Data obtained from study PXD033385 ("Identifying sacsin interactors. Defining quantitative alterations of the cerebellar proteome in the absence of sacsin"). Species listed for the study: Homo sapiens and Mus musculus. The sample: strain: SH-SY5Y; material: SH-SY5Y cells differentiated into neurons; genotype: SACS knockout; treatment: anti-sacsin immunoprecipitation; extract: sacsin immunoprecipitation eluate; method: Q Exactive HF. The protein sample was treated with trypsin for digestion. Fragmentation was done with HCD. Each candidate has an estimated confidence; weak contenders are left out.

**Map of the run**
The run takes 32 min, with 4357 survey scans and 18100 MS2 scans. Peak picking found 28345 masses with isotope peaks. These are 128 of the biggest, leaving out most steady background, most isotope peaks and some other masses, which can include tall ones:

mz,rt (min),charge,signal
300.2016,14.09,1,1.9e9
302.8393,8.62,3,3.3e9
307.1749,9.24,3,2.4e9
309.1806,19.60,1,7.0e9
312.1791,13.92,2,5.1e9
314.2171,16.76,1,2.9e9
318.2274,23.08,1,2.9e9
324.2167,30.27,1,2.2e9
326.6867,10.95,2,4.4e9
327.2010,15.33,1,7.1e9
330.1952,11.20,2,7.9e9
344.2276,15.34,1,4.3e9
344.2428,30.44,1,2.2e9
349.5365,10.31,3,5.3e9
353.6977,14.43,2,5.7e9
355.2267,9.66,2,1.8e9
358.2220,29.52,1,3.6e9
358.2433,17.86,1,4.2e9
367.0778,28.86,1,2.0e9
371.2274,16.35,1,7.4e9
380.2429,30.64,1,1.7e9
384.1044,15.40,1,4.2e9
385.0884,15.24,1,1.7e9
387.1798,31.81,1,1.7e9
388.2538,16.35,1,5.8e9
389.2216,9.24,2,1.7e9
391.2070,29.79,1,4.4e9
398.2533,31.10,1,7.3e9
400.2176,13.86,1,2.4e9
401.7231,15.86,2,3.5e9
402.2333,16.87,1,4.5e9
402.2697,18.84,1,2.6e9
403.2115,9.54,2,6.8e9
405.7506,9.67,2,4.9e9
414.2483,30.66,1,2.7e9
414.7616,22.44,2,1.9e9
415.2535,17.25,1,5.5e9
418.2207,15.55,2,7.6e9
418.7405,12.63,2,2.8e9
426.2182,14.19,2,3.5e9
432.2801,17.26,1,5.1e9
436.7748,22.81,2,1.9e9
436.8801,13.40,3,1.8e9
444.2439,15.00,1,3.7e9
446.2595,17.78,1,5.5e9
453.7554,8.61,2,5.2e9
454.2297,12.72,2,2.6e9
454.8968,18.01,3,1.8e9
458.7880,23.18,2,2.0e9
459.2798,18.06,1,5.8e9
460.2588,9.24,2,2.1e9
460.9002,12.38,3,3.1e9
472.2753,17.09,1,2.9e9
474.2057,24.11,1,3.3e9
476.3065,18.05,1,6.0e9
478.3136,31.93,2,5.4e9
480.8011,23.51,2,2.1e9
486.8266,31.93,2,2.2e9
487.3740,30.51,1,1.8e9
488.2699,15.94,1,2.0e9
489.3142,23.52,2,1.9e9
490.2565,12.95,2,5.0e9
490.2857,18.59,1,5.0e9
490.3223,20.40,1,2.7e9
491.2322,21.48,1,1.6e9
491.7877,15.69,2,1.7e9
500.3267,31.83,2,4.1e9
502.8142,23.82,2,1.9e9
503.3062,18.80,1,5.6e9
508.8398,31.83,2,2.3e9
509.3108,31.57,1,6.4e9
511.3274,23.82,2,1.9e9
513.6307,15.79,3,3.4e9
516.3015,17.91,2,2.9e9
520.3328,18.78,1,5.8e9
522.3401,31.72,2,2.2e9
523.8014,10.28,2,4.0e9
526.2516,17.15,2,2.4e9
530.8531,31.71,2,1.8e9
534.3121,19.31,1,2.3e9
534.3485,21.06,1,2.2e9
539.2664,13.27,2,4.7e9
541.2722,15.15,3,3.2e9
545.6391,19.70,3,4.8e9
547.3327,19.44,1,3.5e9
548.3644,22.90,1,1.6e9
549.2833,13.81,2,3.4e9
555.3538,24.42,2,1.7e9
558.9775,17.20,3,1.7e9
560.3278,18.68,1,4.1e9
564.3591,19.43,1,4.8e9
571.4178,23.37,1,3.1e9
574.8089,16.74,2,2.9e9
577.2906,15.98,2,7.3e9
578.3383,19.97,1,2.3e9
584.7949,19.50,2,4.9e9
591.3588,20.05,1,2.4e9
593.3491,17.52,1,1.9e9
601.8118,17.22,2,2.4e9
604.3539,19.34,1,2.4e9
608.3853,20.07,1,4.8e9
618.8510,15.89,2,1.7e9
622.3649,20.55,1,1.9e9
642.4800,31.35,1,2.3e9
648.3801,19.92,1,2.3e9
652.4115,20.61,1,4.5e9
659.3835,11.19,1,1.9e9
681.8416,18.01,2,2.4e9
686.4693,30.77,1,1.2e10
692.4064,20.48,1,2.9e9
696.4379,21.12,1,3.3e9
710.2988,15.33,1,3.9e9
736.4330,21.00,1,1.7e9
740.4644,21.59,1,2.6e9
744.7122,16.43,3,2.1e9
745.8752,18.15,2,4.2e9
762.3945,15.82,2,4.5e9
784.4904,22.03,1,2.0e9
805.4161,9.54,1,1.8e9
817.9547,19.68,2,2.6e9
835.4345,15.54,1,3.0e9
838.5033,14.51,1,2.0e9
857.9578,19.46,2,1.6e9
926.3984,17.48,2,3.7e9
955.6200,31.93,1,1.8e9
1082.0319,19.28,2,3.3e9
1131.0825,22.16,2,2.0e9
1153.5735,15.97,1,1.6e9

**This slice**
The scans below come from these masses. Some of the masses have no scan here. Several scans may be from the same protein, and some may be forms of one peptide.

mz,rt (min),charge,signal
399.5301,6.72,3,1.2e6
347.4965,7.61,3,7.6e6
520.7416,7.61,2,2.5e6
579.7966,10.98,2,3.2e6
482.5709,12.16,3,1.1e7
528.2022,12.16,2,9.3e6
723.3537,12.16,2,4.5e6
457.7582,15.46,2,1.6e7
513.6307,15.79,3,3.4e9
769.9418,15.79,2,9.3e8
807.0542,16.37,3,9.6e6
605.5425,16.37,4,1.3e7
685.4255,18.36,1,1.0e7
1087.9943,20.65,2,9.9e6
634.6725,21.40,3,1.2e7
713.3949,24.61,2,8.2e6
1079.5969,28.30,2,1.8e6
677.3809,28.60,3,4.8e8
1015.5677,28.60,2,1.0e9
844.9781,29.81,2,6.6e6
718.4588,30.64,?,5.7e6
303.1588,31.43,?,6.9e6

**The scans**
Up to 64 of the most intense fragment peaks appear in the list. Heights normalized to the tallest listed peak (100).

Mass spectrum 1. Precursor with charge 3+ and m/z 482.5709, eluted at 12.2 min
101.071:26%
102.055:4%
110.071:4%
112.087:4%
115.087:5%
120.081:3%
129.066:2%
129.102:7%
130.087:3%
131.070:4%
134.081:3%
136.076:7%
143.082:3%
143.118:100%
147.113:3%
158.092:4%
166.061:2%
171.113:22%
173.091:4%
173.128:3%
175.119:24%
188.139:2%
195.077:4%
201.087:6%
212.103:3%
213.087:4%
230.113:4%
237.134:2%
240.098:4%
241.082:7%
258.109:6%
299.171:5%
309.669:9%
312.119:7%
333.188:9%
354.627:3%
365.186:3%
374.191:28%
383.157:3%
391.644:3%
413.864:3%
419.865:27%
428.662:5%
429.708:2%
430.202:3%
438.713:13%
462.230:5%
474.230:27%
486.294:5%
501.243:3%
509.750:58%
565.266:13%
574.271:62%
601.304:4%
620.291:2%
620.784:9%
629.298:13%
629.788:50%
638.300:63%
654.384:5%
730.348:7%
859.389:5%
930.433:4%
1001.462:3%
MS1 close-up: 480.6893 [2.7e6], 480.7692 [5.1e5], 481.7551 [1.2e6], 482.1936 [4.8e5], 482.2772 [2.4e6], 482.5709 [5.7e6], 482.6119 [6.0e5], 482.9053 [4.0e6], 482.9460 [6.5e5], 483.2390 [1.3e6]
Peptide candidates:
1. GLQEAAEERESAR, probability 99%
Labelled peaks: 143.118 a2, 638.300 y11^2+, 574.271 y10^2+, 509.750 y9^2+, 629.788 y11-NH3^2+, 374.191 y6^2+, 474.230 y8^2+, 101.071 Imm-Q, 175.119 y1, 171.113 b2, 629.298 y11-H2O^2+, 565.266 y10-H2O^2+, 438.713 y7^2+, 333.188 y3, 309.669 y5^2+, 730.348 y6-NH3, 258.109 internal QE, 201.087 internal EA, 462.230 y4, 859.389 y7-NH3, 299.171 b3, 115.087 internal AA-CO, 158.092 y1-NH3, 173.091 internal EA-CO, 112.087 Imm-R-NH3, 102.055 Imm-E, 930.433 y8-NH3, 240.098 internal QE-H2O, 601.304 y5-NH3, 230.113 internal QE-CO, 1001.462 y9-NH3, 143.082 internal AA, 430.202 y7-NH3^2+, 365.186 y6-H2O^2+, 429.708 y7-H2O^2+

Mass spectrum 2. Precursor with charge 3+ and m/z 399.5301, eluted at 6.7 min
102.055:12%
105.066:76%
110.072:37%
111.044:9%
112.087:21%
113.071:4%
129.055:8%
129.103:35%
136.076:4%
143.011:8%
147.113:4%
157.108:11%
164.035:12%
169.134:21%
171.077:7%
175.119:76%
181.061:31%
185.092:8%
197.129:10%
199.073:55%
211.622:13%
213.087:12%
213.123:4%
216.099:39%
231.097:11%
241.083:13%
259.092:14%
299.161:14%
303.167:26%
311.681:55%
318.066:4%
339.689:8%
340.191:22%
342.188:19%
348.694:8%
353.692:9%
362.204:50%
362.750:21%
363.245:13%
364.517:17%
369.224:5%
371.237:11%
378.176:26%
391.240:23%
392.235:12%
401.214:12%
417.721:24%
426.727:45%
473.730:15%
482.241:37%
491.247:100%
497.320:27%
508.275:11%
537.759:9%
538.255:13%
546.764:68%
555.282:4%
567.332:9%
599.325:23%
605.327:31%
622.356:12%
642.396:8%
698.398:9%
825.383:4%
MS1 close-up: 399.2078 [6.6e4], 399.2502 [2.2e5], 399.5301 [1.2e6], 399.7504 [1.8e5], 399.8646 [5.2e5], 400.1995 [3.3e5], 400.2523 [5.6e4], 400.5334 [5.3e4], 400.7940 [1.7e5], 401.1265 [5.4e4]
Peptide candidates:
1. SQEETPGHRR, probability 99%
Labelled peaks: 491.247 y8^2+, 175.119 y1, 546.764 y9-NH3^2+, 311.681 y5^2+, 199.073 b2-NH3, 362.204 y6^2+, 426.727 y7^2+, 216.099 b2, 482.241 y8-H2O^2+, 110.072 Imm-H, 605.327 y5-NH3, 303.167 y5-NH3^2+, 417.721 y7-H2O^2+, 112.087 Imm-R-NH3, 259.092 internal EE, 241.083 internal EE-H2O, 622.356 y5, 102.055 Imm-E, 213.087 internal ET-H2O, 157.108 y1-H2O, 231.097 internal ET, 508.275 y4-NH3, 353.692 y6-NH3^2+, 555.282 y9^2+

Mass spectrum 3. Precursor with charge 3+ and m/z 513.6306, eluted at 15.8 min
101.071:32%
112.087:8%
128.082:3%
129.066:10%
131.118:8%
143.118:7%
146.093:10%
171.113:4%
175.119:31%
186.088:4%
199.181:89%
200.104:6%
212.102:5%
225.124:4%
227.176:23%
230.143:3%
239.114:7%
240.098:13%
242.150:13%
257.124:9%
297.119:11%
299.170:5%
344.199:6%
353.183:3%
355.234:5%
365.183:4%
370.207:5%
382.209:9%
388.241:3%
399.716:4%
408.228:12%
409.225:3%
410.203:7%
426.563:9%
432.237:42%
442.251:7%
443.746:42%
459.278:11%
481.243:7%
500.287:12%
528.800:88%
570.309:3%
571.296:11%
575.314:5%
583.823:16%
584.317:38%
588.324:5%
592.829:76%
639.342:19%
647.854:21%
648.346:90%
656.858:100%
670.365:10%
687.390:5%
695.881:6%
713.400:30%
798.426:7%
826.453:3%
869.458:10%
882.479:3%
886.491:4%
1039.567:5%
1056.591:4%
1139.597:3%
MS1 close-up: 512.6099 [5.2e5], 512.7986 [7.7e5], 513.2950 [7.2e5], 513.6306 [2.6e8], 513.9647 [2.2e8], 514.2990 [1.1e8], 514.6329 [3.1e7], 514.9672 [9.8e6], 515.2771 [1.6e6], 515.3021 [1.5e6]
Peptide candidates:
1. LLQQGLAQVEAGRR, probability 99%
Labelled peaks: 656.858 y12^2+, 648.346 y12-NH3^2+, 199.181 a2, 528.800 y10^2+, 592.829 y11^2+, 443.746 y8^2+, 584.317 y11-NH3^2+, 101.071 Imm-Q, 175.119 y1, 713.400 y13^2+, 227.176 b2, 647.854 y12-H2O^2+, 583.823 y11-H2O^2+, 242.150 internal LQ, 500.287 y9^2+, 408.228 y7^2+, 459.278 y4, 571.296 y5-NH3, 670.365 y6-NH3, 129.066 internal AG, 869.458 y8-NH3, 257.124 internal QQ, 112.087 Imm-R-NH3, 442.251 y4-NH3, 798.426 y7-NH3, 143.118 internal GL-CO, 344.199 y6^2+, 200.104 internal AQ, 588.324 y5, 355.234 b3, 687.390 y6, 1039.567 y10-NH3, 370.207 internal LQQ, 299.170 internal QGL, 171.113 internal GL, 886.491 y8, 1056.591 y10, 399.716 y7-NH3^2+, 186.088 internal QG, 230.143 y4^2+, 570.309 y5-H2O, 388.241 y3

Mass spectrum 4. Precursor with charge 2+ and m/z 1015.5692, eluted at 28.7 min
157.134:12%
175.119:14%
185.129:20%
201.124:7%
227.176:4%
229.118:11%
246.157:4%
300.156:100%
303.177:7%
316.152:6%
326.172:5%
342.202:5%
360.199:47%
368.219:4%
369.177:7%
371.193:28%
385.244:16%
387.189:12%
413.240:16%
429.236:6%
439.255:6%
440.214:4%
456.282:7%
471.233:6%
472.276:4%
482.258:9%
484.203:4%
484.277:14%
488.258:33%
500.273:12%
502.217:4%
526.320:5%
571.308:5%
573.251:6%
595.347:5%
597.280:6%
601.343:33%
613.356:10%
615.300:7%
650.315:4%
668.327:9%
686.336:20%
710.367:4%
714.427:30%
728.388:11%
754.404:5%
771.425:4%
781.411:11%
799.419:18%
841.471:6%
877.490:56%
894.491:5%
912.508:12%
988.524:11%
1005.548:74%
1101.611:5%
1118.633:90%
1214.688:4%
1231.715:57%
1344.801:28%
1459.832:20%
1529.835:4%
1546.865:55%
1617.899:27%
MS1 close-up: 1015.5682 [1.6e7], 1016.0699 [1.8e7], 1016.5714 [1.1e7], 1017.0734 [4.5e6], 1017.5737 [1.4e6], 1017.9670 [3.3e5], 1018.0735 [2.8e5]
Peptide candidates:
1. LADLASDLLLQYLLQGGAR, probability 99%
Labelled peaks: 300.156 b3, 1118.633 y10, 1005.548 y9, 1231.715 y11, 877.490 y8, 1546.865 y14, 360.199 y4, 601.343 y6, 488.258 y5, 714.427 y7, 1344.801 y12, 371.193 internal ADLA, 1617.899 y15, 185.129 b2, 686.336 b7, 1459.832 y13, 799.419 b8, 413.240 b4, 385.244 a4, 484.277 b5, 175.119 y1, 912.508 b9, 387.189 internal DLAS, 157.134 a2, 988.524 y9-NH3, 229.118 internal DL, 781.411 b8-H2O, 668.327 b7-H2O, 456.282 a5, 201.124 internal DL-CO, 303.177 y3, 429.236 internal SDLL, 471.233 y5-NH3, 316.152 internal SDL, 342.202 internal DLL, 894.491 b9-H2O, 571.308 b6, 1101.611 y10-NH3, 1214.688 y11-NH3, 246.157 y2, 771.425 a8, 227.176 internal LL, 1529.835 y14-NH3

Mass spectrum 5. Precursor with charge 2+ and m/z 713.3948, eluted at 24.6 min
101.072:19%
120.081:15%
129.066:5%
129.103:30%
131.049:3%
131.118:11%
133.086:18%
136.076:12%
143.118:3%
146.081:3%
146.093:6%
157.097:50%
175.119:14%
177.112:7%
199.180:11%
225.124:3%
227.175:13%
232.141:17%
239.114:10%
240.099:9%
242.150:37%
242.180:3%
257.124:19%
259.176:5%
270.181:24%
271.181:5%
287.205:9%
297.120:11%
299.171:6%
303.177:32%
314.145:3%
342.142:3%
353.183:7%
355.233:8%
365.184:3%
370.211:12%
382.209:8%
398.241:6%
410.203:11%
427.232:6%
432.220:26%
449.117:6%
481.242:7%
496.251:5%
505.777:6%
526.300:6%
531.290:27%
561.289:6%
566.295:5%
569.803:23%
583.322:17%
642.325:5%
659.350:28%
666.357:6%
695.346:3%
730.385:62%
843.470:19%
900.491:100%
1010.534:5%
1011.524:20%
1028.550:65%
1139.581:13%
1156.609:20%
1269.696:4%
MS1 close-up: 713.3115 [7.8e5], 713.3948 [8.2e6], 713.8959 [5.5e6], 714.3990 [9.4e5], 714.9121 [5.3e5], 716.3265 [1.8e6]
Peptide candidates:
1. (+43.01)-LLQQGLAQVEAGR, probability 90%
Labelled peaks: 900.491 y9, 1028.550 y10, 730.385 y7, 157.097 b1, 242.150 internal LQ, 303.177 y3, 129.103 a1, 659.350 y6, 531.290 y5, 432.220 y4, 270.181 b2, 569.803 y11-H2O^2+, 1011.524 y10-NH3, 1156.609 y11, 101.072 Imm-Q, 257.124 internal QQ, 843.470 y8, 583.322 b5, 232.141 y2, 175.119 y1, 1139.581 y11-NH3, 370.211 internal LQQ, 505.777 y10-H2O^2+, 299.171 internal QGL, 427.232 internal LQQG, 398.241 b3, 526.300 b4, 642.325 y6-NH3, 1010.534 y10-H2O, 566.295 b5-NH3, 129.066 internal AG, 1269.696 y12, 314.145 internal QQG

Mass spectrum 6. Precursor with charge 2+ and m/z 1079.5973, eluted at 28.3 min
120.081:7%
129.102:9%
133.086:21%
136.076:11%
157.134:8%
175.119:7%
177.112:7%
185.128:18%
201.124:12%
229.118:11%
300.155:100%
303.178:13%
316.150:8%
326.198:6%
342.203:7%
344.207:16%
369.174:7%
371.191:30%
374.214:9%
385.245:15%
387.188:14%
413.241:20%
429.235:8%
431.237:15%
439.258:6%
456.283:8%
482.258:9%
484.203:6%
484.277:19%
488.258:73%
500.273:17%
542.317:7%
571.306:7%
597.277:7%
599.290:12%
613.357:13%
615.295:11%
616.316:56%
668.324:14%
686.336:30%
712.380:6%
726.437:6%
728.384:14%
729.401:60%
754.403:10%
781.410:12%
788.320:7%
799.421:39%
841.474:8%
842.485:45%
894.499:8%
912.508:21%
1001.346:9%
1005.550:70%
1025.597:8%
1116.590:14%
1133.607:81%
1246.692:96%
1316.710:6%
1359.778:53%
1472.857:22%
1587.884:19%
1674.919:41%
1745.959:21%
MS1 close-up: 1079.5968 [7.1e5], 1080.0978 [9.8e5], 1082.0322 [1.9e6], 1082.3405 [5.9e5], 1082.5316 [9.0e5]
Against scan 4, this peptide measures about 128.06 Da heavier. Recurring here: scan 4's b2, b3, b4, b5, b6, b7, b8 and b9. Moved by the same mass: that scan's y1 to 303.178 (y2 here), y2 to 374.214 (y3 here), y3 to 431.237 (y4 here), y4 to 488.258 (y5 here), y5 to 616.316 (y6 here).
Peptide candidates:
1. LADLASDLLLQYLLQGGARQ, probability 99%
Labelled peaks: 300.155 b3, 1246.692 y11, 1133.607 y10, 488.258 y5, 1005.550 y9, 729.401 y7, 616.316 y6, 1359.778 y12, 842.485 y8, 1674.919 y15, 799.421 b8, 371.191 internal ADLA, 686.336 b7, 1472.857 y13, 912.508 b9, 1745.959 y16, 413.241 b4, 1587.884 y14, 484.277 b5, 185.128 b2, 431.237 y4, 385.245 a4, 1116.590 y10-NH3, 668.324 b7-H2O, 387.188 internal DLAS, 303.178 y2, 201.124 internal DL-CO, 781.410 b8-H2O, 599.290 y6-NH3, 229.118 internal DL, 136.076 Imm-Y, 374.214 y3, 456.283 a5, 157.134 a2, 316.150 internal SDL, 429.235 internal SDLL, 894.499 b9-H2O, 1025.597 b10, 571.306 b6, 342.203 internal DLL, 712.380 y7-NH3, 1316.710 b12

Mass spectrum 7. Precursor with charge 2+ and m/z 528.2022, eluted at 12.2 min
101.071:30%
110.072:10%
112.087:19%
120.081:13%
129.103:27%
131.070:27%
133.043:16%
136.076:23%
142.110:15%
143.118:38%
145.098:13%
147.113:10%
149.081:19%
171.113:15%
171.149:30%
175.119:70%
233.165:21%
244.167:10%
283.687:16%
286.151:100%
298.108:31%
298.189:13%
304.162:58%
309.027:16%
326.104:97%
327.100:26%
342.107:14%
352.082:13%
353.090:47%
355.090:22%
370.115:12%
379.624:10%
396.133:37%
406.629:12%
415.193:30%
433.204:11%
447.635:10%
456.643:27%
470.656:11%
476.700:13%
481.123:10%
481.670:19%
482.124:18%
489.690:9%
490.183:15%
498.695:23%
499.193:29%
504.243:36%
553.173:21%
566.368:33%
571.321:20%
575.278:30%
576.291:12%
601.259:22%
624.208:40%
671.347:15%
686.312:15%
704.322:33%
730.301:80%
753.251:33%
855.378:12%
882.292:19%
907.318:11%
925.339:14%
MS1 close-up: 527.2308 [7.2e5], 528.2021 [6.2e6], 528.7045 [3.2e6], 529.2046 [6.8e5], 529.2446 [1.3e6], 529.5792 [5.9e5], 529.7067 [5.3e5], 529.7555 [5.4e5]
Peptide candidates: no peptide assigned

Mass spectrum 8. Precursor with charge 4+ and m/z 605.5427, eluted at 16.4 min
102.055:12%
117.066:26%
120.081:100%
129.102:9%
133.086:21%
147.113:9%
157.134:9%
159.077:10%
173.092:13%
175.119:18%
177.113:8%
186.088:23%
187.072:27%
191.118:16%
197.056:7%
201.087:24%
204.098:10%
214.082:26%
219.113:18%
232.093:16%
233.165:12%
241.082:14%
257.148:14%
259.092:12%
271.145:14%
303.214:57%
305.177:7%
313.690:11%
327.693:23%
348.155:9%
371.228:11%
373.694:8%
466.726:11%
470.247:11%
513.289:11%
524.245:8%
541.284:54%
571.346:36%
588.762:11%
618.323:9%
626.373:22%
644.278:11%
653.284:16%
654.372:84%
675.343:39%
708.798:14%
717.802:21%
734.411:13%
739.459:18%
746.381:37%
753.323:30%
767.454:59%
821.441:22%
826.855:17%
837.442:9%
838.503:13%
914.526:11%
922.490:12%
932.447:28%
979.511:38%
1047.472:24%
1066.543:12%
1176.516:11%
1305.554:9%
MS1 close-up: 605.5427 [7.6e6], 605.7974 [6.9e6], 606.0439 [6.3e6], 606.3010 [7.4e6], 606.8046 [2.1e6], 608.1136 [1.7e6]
Peptide candidates:
1. ARQNALLFAEEEDGEAGAEDKR, probability 99%
Labelled peaks: 120.081 Imm-F, 654.372 b6, 767.454 b7, 303.214 y2, 541.284 b5, 675.343 y6, 746.381 y7, 753.323 y14^2+, 932.447 y9, 187.072 internal GE, 201.087 internal AE, 1047.472 y10, 186.088 internal NA, 327.693 b6^2+, 626.373 a6, 717.802 y13^2+, 175.119 y1, 739.459 a7, 219.113 internal FA, 826.855 y15^2+, 653.284 y12^2+, 191.118 internal FA-CO, 271.145 b5^2+, 241.082 internal EE-H2O, 708.798 y13-H2O^2+, 173.092 internal AE-CO, 259.092 internal EE, 102.055 Imm-E, 466.726 y9^2+, 470.247 b4, 588.762 y11^2+, 914.526 b8, 513.289 a5, 644.278 y12-H2O^2+, 1176.516 y11, 159.077 internal GE-CO, 618.323 y5, 1305.554 y12, 348.155 internal FAE, 524.245 y10^2+, 373.694 y7^2+

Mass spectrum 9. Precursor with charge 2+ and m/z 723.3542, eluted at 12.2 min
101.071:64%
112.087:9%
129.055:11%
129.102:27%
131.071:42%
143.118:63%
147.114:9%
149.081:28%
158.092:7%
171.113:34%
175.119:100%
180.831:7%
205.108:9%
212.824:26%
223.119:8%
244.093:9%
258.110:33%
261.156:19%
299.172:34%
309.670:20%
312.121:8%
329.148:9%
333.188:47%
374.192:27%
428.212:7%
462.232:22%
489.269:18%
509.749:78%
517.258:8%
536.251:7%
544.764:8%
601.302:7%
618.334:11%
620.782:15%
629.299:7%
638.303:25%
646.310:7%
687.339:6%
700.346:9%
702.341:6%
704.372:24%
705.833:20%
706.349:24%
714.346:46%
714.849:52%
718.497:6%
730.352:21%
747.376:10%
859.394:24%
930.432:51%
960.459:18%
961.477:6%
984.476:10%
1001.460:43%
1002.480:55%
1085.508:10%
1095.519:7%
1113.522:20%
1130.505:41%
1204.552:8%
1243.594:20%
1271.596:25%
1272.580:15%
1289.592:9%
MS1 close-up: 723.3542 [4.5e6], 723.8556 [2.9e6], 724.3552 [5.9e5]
Same neutral mass as scan 1, in a different charge state and at about the same time. Shared peaks include that scan's b2, b3, y1, y3, y4, y6^2+, y9^2+ and y11^2+.
Peptide candidates:
1. GLQEAAEERESAR, probability 99%
Labelled peaks: 175.119 y1, 509.749 y9^2+, 101.071 Imm-Q, 143.118 a2, 714.849 prec-NH3^2+, 930.432 y8-NH3, 333.188 y3, 714.346 prec-H2O^2+, 1001.460 y9-NH3, 1130.505 y10-NH3, 299.172 b3, 171.113 b2, 258.110 internal QE, 374.192 y6^2+, 1271.596 b12, 638.303 y11^2+, 859.394 y7-NH3, 462.232 y4, 730.352 y6-NH3, 1113.522 b10, 1243.594 a12, 618.334 y5, 747.376 y6, 984.476 b9, 329.148 internal QEA, 112.087 Imm-R-NH3, 601.302 y5-NH3, 158.092 y1-NH3, 428.212 b4, 1095.519 b10-H2O, 629.299 y11-H2O^2+

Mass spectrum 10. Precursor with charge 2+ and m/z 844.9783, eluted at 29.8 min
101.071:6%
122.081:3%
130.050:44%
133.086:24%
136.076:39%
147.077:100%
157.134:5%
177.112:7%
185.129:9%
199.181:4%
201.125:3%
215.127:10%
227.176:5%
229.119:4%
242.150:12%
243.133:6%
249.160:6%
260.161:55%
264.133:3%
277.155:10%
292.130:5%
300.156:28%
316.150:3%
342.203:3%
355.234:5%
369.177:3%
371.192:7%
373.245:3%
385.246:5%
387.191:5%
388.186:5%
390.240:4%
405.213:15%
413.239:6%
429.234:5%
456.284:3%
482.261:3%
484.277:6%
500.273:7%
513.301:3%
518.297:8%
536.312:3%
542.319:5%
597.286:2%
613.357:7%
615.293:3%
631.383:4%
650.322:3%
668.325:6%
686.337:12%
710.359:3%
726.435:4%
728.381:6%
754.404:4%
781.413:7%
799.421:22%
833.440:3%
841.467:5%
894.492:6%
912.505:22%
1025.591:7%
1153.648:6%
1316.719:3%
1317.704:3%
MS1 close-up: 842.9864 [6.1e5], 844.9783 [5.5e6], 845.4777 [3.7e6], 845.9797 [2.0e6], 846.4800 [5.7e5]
Relative to scan 4, this peptide measures about 341.18 Da lighter. Recurring here: that scan's b2, b3, b4, b5, b7, b8 and b9. Shifted by that mass: that scan's y5 to 147.077 (y1 here), y6 to 260.161 (y2 here), y7 to 373.245 (y3 here), y8 to 536.312 (y4 here).
Peptide candidates:
1. LADLASDLLLQYLLQ, probability 99%
Labelled peaks: 147.077 y1, 260.161 y2, 130.050 y1-NH3, 136.076 Imm-Y, 300.156 b3, 912.505 b9, 799.421 b8, 405.213 internal LQY, 686.337 b7, 242.150 y2-H2O, 277.155 internal YL, 185.129 b2, 518.297 y4-H2O, 1025.591 b10, 371.192 internal ADLA, 781.413 b8-H2O, 484.277 b5, 101.071 Imm-Q, 894.492 b9-H2O, 1153.648 b11, 243.133 y2-NH3, 413.239 b4, 668.325 b7-H2O, 249.160 internal YL-CO, 227.176 internal LL, 387.191 internal DLAS, 355.234 y3-H2O, 292.130 internal QY, 385.246 a4, 429.234 internal SDLL, 157.134 a2, 199.181 internal LL-CO, 390.240 internal YLL, 229.119 internal DL, 201.125 internal DL-CO, 373.245 y3, 1316.719 b12, 342.203 internal DLL, 316.150 internal SDL, 456.284 a5, 264.133 internal QY-CO, 536.312 y4

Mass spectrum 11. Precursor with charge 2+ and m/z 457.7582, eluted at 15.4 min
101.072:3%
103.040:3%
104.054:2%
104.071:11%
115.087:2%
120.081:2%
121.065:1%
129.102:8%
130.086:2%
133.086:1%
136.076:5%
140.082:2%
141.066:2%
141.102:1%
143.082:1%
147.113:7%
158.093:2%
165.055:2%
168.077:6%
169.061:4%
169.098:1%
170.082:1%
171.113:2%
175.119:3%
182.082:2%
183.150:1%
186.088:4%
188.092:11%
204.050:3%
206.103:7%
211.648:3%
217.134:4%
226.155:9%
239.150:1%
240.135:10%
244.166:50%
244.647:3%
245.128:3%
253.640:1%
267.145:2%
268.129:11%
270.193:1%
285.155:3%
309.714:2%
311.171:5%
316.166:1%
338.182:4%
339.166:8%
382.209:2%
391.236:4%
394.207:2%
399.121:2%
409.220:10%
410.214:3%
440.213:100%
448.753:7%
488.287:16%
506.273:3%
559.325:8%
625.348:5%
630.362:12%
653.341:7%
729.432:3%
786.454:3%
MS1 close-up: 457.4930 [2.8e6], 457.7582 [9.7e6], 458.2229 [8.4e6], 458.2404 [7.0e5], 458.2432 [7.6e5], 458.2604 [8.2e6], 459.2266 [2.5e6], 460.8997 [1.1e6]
Peptide candidates:
1. QGVAAPFPK, probability 99%
Labelled peaks: 244.166 y2, 488.287 y4, 630.362 y6, 268.129 b3-NH3, 409.220 b5-H2O, 240.135 internal AAP, 226.155 y2-H2O, 129.102 y1-H2O, 559.325 y5, 339.166 b4-NH3, 448.753 prec-H2O^2+, 147.113 y1, 653.341 b7-H2O, 168.077 b2-H2O, 338.182 b4-H2O, 186.088 b2, 217.134 internal PF-CO, 391.236 y3, 169.061 b2-NH3, 729.432 y7, 101.072 a1, 285.155 b3, 786.454 y8, 244.647 y4^2+, 506.273 b6-H2O, 245.128 internal PF, 267.145 b3-H2O, 130.086 y1-NH3, 120.081 Imm-F, 158.093 a2, 115.087 internal AA-CO, 171.113 internal VA, 143.082 internal AA, 316.166 internal APF, 141.102 internal AP-CO, 169.098 internal AP

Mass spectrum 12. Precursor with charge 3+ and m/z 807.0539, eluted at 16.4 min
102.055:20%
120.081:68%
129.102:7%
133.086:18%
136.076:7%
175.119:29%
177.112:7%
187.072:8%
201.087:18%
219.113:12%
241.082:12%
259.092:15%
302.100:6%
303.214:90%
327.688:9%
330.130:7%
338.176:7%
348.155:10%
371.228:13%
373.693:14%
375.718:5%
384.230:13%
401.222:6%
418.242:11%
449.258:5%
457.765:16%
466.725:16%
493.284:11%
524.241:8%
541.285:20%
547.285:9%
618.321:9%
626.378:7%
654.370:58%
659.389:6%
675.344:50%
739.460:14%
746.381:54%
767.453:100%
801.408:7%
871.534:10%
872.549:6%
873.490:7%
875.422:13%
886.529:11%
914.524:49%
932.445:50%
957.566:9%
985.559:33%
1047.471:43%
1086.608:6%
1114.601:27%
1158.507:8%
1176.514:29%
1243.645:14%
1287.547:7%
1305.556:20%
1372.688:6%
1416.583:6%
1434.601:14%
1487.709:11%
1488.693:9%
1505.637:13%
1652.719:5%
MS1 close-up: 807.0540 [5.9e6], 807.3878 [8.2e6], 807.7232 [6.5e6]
The same neutral mass as scan 8, in a different charge state and at about the same time. Recurring here: scan 8's y7, y7^2+, y9, y9^2+, y10, y10^2+, y11 and y12.
Peptide candidates:
1. ARQNALLFAEEEDGEAGAEDKR, probability 99%
Labelled peaks: 767.453 b7, 303.214 y2, 120.081 Imm-F, 654.370 b6, 746.381 y7, 675.344 y6, 932.445 y9, 914.524 b8, 1047.471 y10, 985.559 b9, 1176.514 y11, 175.119 y1, 1114.601 b10, 541.285 b5, 102.055 Imm-E, 1305.556 y12, 201.087 internal AE, 457.765 b8^2+, 466.725 y9^2+, 259.092 internal EE, 739.460 a7, 1243.645 b11, 1434.601 y13, 373.693 y7^2+, 875.422 y8, 1505.637 y14, 384.230 b7^2+, 241.082 internal EE-H2O, 219.113 internal FA, 886.529 a8, 418.242 y3, 1487.709 b13, 493.284 b9^2+, 348.155 internal FAE, 957.566 a9, 547.285 y4, 327.688 b6^2+, 618.321 y5, 524.241 y10^2+, 1158.507 y11-H2O, 187.072 internal GE, 330.130 internal AEE, 1287.547 y12-H2O, 626.378 a6, 338.176 y6^2+, 302.100 internal EDG, 1372.688 b12, 1416.583 y13-H2O, 1086.608 a10, 1652.719 y15, 375.718 b7-NH3^2+

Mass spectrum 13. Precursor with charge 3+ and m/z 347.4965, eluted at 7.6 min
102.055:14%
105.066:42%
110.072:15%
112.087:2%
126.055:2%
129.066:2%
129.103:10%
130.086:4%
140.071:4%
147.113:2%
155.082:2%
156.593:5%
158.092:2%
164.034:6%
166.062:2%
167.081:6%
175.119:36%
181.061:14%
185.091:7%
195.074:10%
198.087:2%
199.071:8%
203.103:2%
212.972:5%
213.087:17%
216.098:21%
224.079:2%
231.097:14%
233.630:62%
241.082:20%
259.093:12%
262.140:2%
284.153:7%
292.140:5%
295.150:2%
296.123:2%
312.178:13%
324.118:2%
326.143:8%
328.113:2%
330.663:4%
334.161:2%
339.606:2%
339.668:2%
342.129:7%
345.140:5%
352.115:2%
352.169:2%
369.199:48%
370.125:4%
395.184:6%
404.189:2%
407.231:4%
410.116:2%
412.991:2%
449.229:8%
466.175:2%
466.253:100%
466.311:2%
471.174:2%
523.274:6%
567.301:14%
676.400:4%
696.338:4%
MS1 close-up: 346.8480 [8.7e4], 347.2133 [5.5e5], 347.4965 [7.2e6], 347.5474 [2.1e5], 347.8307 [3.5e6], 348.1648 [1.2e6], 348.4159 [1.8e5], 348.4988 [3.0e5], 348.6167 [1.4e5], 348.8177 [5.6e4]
Compared with scan 2, this peptide measures about 156.10 Da lighter. Shared peaks include scan 2's b2 and y1. Moved by the same mass, divided by the ion's charge: scan 2's y5 to 466.253 (y4 here), y5^2+ to 233.630 (y4^2+ here), y6^2+ to 284.153 (y5^2+ here).
Peptide candidates:
1. SQEETPGHR, probability 99%
Labelled peaks: 466.253 y4, 233.630 y4^2+, 369.199 y3, 175.119 y1, 216.098 b2, 241.082 internal EE-H2O, 213.087 internal ET-H2O, 110.072 Imm-H, 231.097 internal ET, 567.301 y5, 102.055 Imm-E, 312.178 y2, 259.093 internal EE, 199.071 b2-NH3, 449.229 y4-NH3, 284.153 y5^2+, 345.140 b3, 156.593 y2^2+, 292.140 internal PGH, 696.338 y6, 155.082 internal PG, 328.113 b3-NH3, 158.092 y1-NH3, 295.150 y2-NH3, 352.169 y3-NH3, 198.087 b2-H2O, 203.103 internal ET-CO, 339.668 y6-H2O^2+, 404.189 y7-H2O^2+, 112.087 Imm-R-NH3

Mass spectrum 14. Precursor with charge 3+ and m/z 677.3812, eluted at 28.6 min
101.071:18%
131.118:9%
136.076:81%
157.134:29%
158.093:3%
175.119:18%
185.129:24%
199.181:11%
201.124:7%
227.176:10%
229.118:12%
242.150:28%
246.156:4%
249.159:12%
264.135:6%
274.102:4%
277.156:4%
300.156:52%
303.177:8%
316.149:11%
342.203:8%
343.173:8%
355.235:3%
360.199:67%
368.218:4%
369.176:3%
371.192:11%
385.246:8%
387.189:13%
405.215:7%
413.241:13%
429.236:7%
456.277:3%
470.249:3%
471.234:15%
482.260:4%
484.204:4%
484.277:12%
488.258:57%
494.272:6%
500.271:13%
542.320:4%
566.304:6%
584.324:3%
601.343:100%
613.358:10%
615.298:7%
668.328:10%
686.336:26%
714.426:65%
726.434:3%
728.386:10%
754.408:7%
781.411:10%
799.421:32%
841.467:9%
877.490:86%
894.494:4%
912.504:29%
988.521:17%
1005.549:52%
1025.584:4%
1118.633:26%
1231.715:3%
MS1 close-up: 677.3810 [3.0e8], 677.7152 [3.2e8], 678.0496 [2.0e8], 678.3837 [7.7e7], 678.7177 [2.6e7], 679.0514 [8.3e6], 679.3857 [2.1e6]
The same neutral mass as scan 4, at another charge and at about the same time. Shared peaks include that scan's y4, y5, y6, y7, y8, y9, y10 and y11.
Peptide candidates:
1. LADLASDLLLQYLLQGGAR, probability 99%
Labelled peaks: 601.343 y6, 877.490 y8, 136.076 Imm-Y, 360.199 y4, 714.426 y7, 488.258 y5, 1005.549 y9, 300.156 b3, 799.421 b8, 912.504 b9, 157.134 a2, 242.150 internal LQ, 686.336 b7, 1118.633 y10, 185.129 b2, 101.071 Imm-Q, 175.119 y1, 988.521 y9-NH3, 471.234 y5-NH3, 387.189 internal DLAS, 413.241 b4, 229.118 internal DL, 484.277 b5, 249.159 internal YL-CO, 316.149 internal SDL, 199.181 internal LL-CO, 371.192 internal ADLA, 781.411 b8-H2O, 668.328 b7-H2O, 227.176 internal LL, 343.173 y4-NH3, 342.203 internal DLL, 303.177 y3, 385.246 a4, 429.236 internal SDLL, 405.215 internal LQY, 201.124 internal DL-CO, 274.102 internal ASD, 894.494 b9-H2O, 277.156 internal YL, 1025.584 b10, 246.156 y2, 1231.715 y11, 355.235 internal LLQ, 158.093 y1-NH3

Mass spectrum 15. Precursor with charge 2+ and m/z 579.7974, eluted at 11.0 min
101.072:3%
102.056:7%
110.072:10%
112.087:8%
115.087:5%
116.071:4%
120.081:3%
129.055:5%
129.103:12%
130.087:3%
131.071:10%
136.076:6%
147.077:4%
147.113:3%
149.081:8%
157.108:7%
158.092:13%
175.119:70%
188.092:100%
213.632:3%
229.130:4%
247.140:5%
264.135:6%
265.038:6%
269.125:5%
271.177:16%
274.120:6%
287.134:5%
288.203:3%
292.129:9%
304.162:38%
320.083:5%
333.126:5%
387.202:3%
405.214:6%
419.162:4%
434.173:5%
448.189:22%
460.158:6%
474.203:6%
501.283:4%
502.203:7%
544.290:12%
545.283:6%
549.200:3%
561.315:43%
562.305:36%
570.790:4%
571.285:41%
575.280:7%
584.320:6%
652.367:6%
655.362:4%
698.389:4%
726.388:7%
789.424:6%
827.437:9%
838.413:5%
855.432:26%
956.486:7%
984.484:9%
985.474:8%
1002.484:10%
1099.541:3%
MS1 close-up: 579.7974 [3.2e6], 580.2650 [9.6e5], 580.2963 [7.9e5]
Peptide candidates:
1. RGLQEAAEER, probability 99%
Labelled peaks: 175.119 y1, 571.285 prec-NH3^2+, 304.162 y2, 855.432 b8, 158.092 y1-NH3, 1002.484 y9, 984.484 b9, 827.437 a8, 112.087 Imm-R-NH3, 575.280 y5, 726.388 b7, 157.108 y1-H2O, 102.056 Imm-E, 956.486 a9, 584.320 b5, 838.413 b8-NH3, 287.134 y2-NH3, 570.790 prec-H2O^2+, 101.072 Imm-Q

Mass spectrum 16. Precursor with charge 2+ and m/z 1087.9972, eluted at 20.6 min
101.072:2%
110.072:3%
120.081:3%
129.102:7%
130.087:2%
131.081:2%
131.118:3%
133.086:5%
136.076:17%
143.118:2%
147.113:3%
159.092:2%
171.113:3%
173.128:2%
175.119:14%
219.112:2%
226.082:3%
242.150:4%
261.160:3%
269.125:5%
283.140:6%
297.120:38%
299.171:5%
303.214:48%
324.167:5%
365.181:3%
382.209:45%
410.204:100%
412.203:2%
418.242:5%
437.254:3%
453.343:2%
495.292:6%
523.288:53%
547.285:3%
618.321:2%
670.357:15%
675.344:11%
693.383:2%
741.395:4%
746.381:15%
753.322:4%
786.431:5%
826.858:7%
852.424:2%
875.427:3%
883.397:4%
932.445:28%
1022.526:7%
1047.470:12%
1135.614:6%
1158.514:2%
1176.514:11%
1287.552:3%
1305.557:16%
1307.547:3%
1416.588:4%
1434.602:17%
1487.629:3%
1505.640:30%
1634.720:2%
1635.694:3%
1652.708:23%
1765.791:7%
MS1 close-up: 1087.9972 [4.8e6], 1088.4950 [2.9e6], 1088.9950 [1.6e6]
Against scan 12, the neutral mass is about 244.16 Da lighter. The peaks in common include that scan's y8, y9, y10, y11, y12, y13, y14 and y15. Shifted by that mass: that scan's b5 to 297.120 (b3 here), b6 to 410.204 (b4 here), b7 to 523.288 (b5 here), b8 to 670.357 (b6 here), b9 to 741.395 (b7 here).
Peptide candidates:
1. (-17.03)-QNALLFAEEEDGEAGAEDKR, probability 99%
Labelled peaks: 410.204 b4, 523.288 b5, 303.214 y2, 382.209 a4, 297.120 b3, 1505.640 y14, 932.445 y9, 1652.708 y15, 1434.602 y13, 1305.557 y12, 670.357 b6, 746.381 y7, 175.119 y1, 1047.470 y10, 675.344 y6, 1176.514 y11, 826.858 y15^2+, 1765.791 y16, 495.292 a5, 418.242 y3, 269.125 a3, 299.171 internal NAL, 753.322 y14^2+, 741.395 b7, 1416.588 y13-H2O, 883.397 y16^2+, 261.160 internal LF, 547.285 y4, 120.081 Imm-F, 1287.552 y12-H2O, 226.082 b2, 875.427 y8, 1635.694 y15-NH3, 1487.629 y14-H2O, 618.321 y5, 1158.514 y11-H2O, 219.112 internal FA, 101.072 Imm-Q, 852.424 b8-H2O

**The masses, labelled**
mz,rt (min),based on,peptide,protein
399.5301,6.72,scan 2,SQEETPGHRR,VGF
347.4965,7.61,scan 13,SQEETPGHR,VGF
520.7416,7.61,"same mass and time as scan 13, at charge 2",SQEETPGHR,VGF
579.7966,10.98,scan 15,RGLQEAAEER,VGF
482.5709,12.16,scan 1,GLQEAAEERESAR,VGF
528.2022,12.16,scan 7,unknown,-
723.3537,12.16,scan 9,GLQEAAEERESAR,VGF
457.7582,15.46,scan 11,QGVAAPFPK,VGF
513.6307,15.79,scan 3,LLQQGLAQVEAGRR,VGF
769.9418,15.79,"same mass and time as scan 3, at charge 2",LLQQGLAQVEAGRR,VGF
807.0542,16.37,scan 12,ARQNALLFAEEEDGEAGAEDKR,VGF
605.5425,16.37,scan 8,ARQNALLFAEEEDGEAGAEDKR,VGF
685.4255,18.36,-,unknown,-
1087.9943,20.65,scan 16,(-17.03)-QNALLFAEEEDGEAGAEDKR,VGF
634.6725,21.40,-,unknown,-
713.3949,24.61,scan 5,(+43.01)-LLQQGLAQVEAGR,VGF
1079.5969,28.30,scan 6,LADLASDLLLQYLLQGGARQ,VGF
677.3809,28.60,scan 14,LADLASDLLLQYLLQGGAR,VGF
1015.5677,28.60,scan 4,LADLASDLLLQYLLQGGAR,VGF
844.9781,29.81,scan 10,LADLASDLLLQYLLQ,VGF
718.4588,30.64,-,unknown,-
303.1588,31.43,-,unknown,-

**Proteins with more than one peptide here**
- Scans 1, 2, 3, 4, 5, 6, 8, 9, 10, 11, 12, 13, 14, 15 and 16: 12 peptides of Neurosecretory protein VGF (VGF, O15240). These scans cover residues 270-278, 296-309, 324-343, 349-362 and 398-429 of its 615 residues.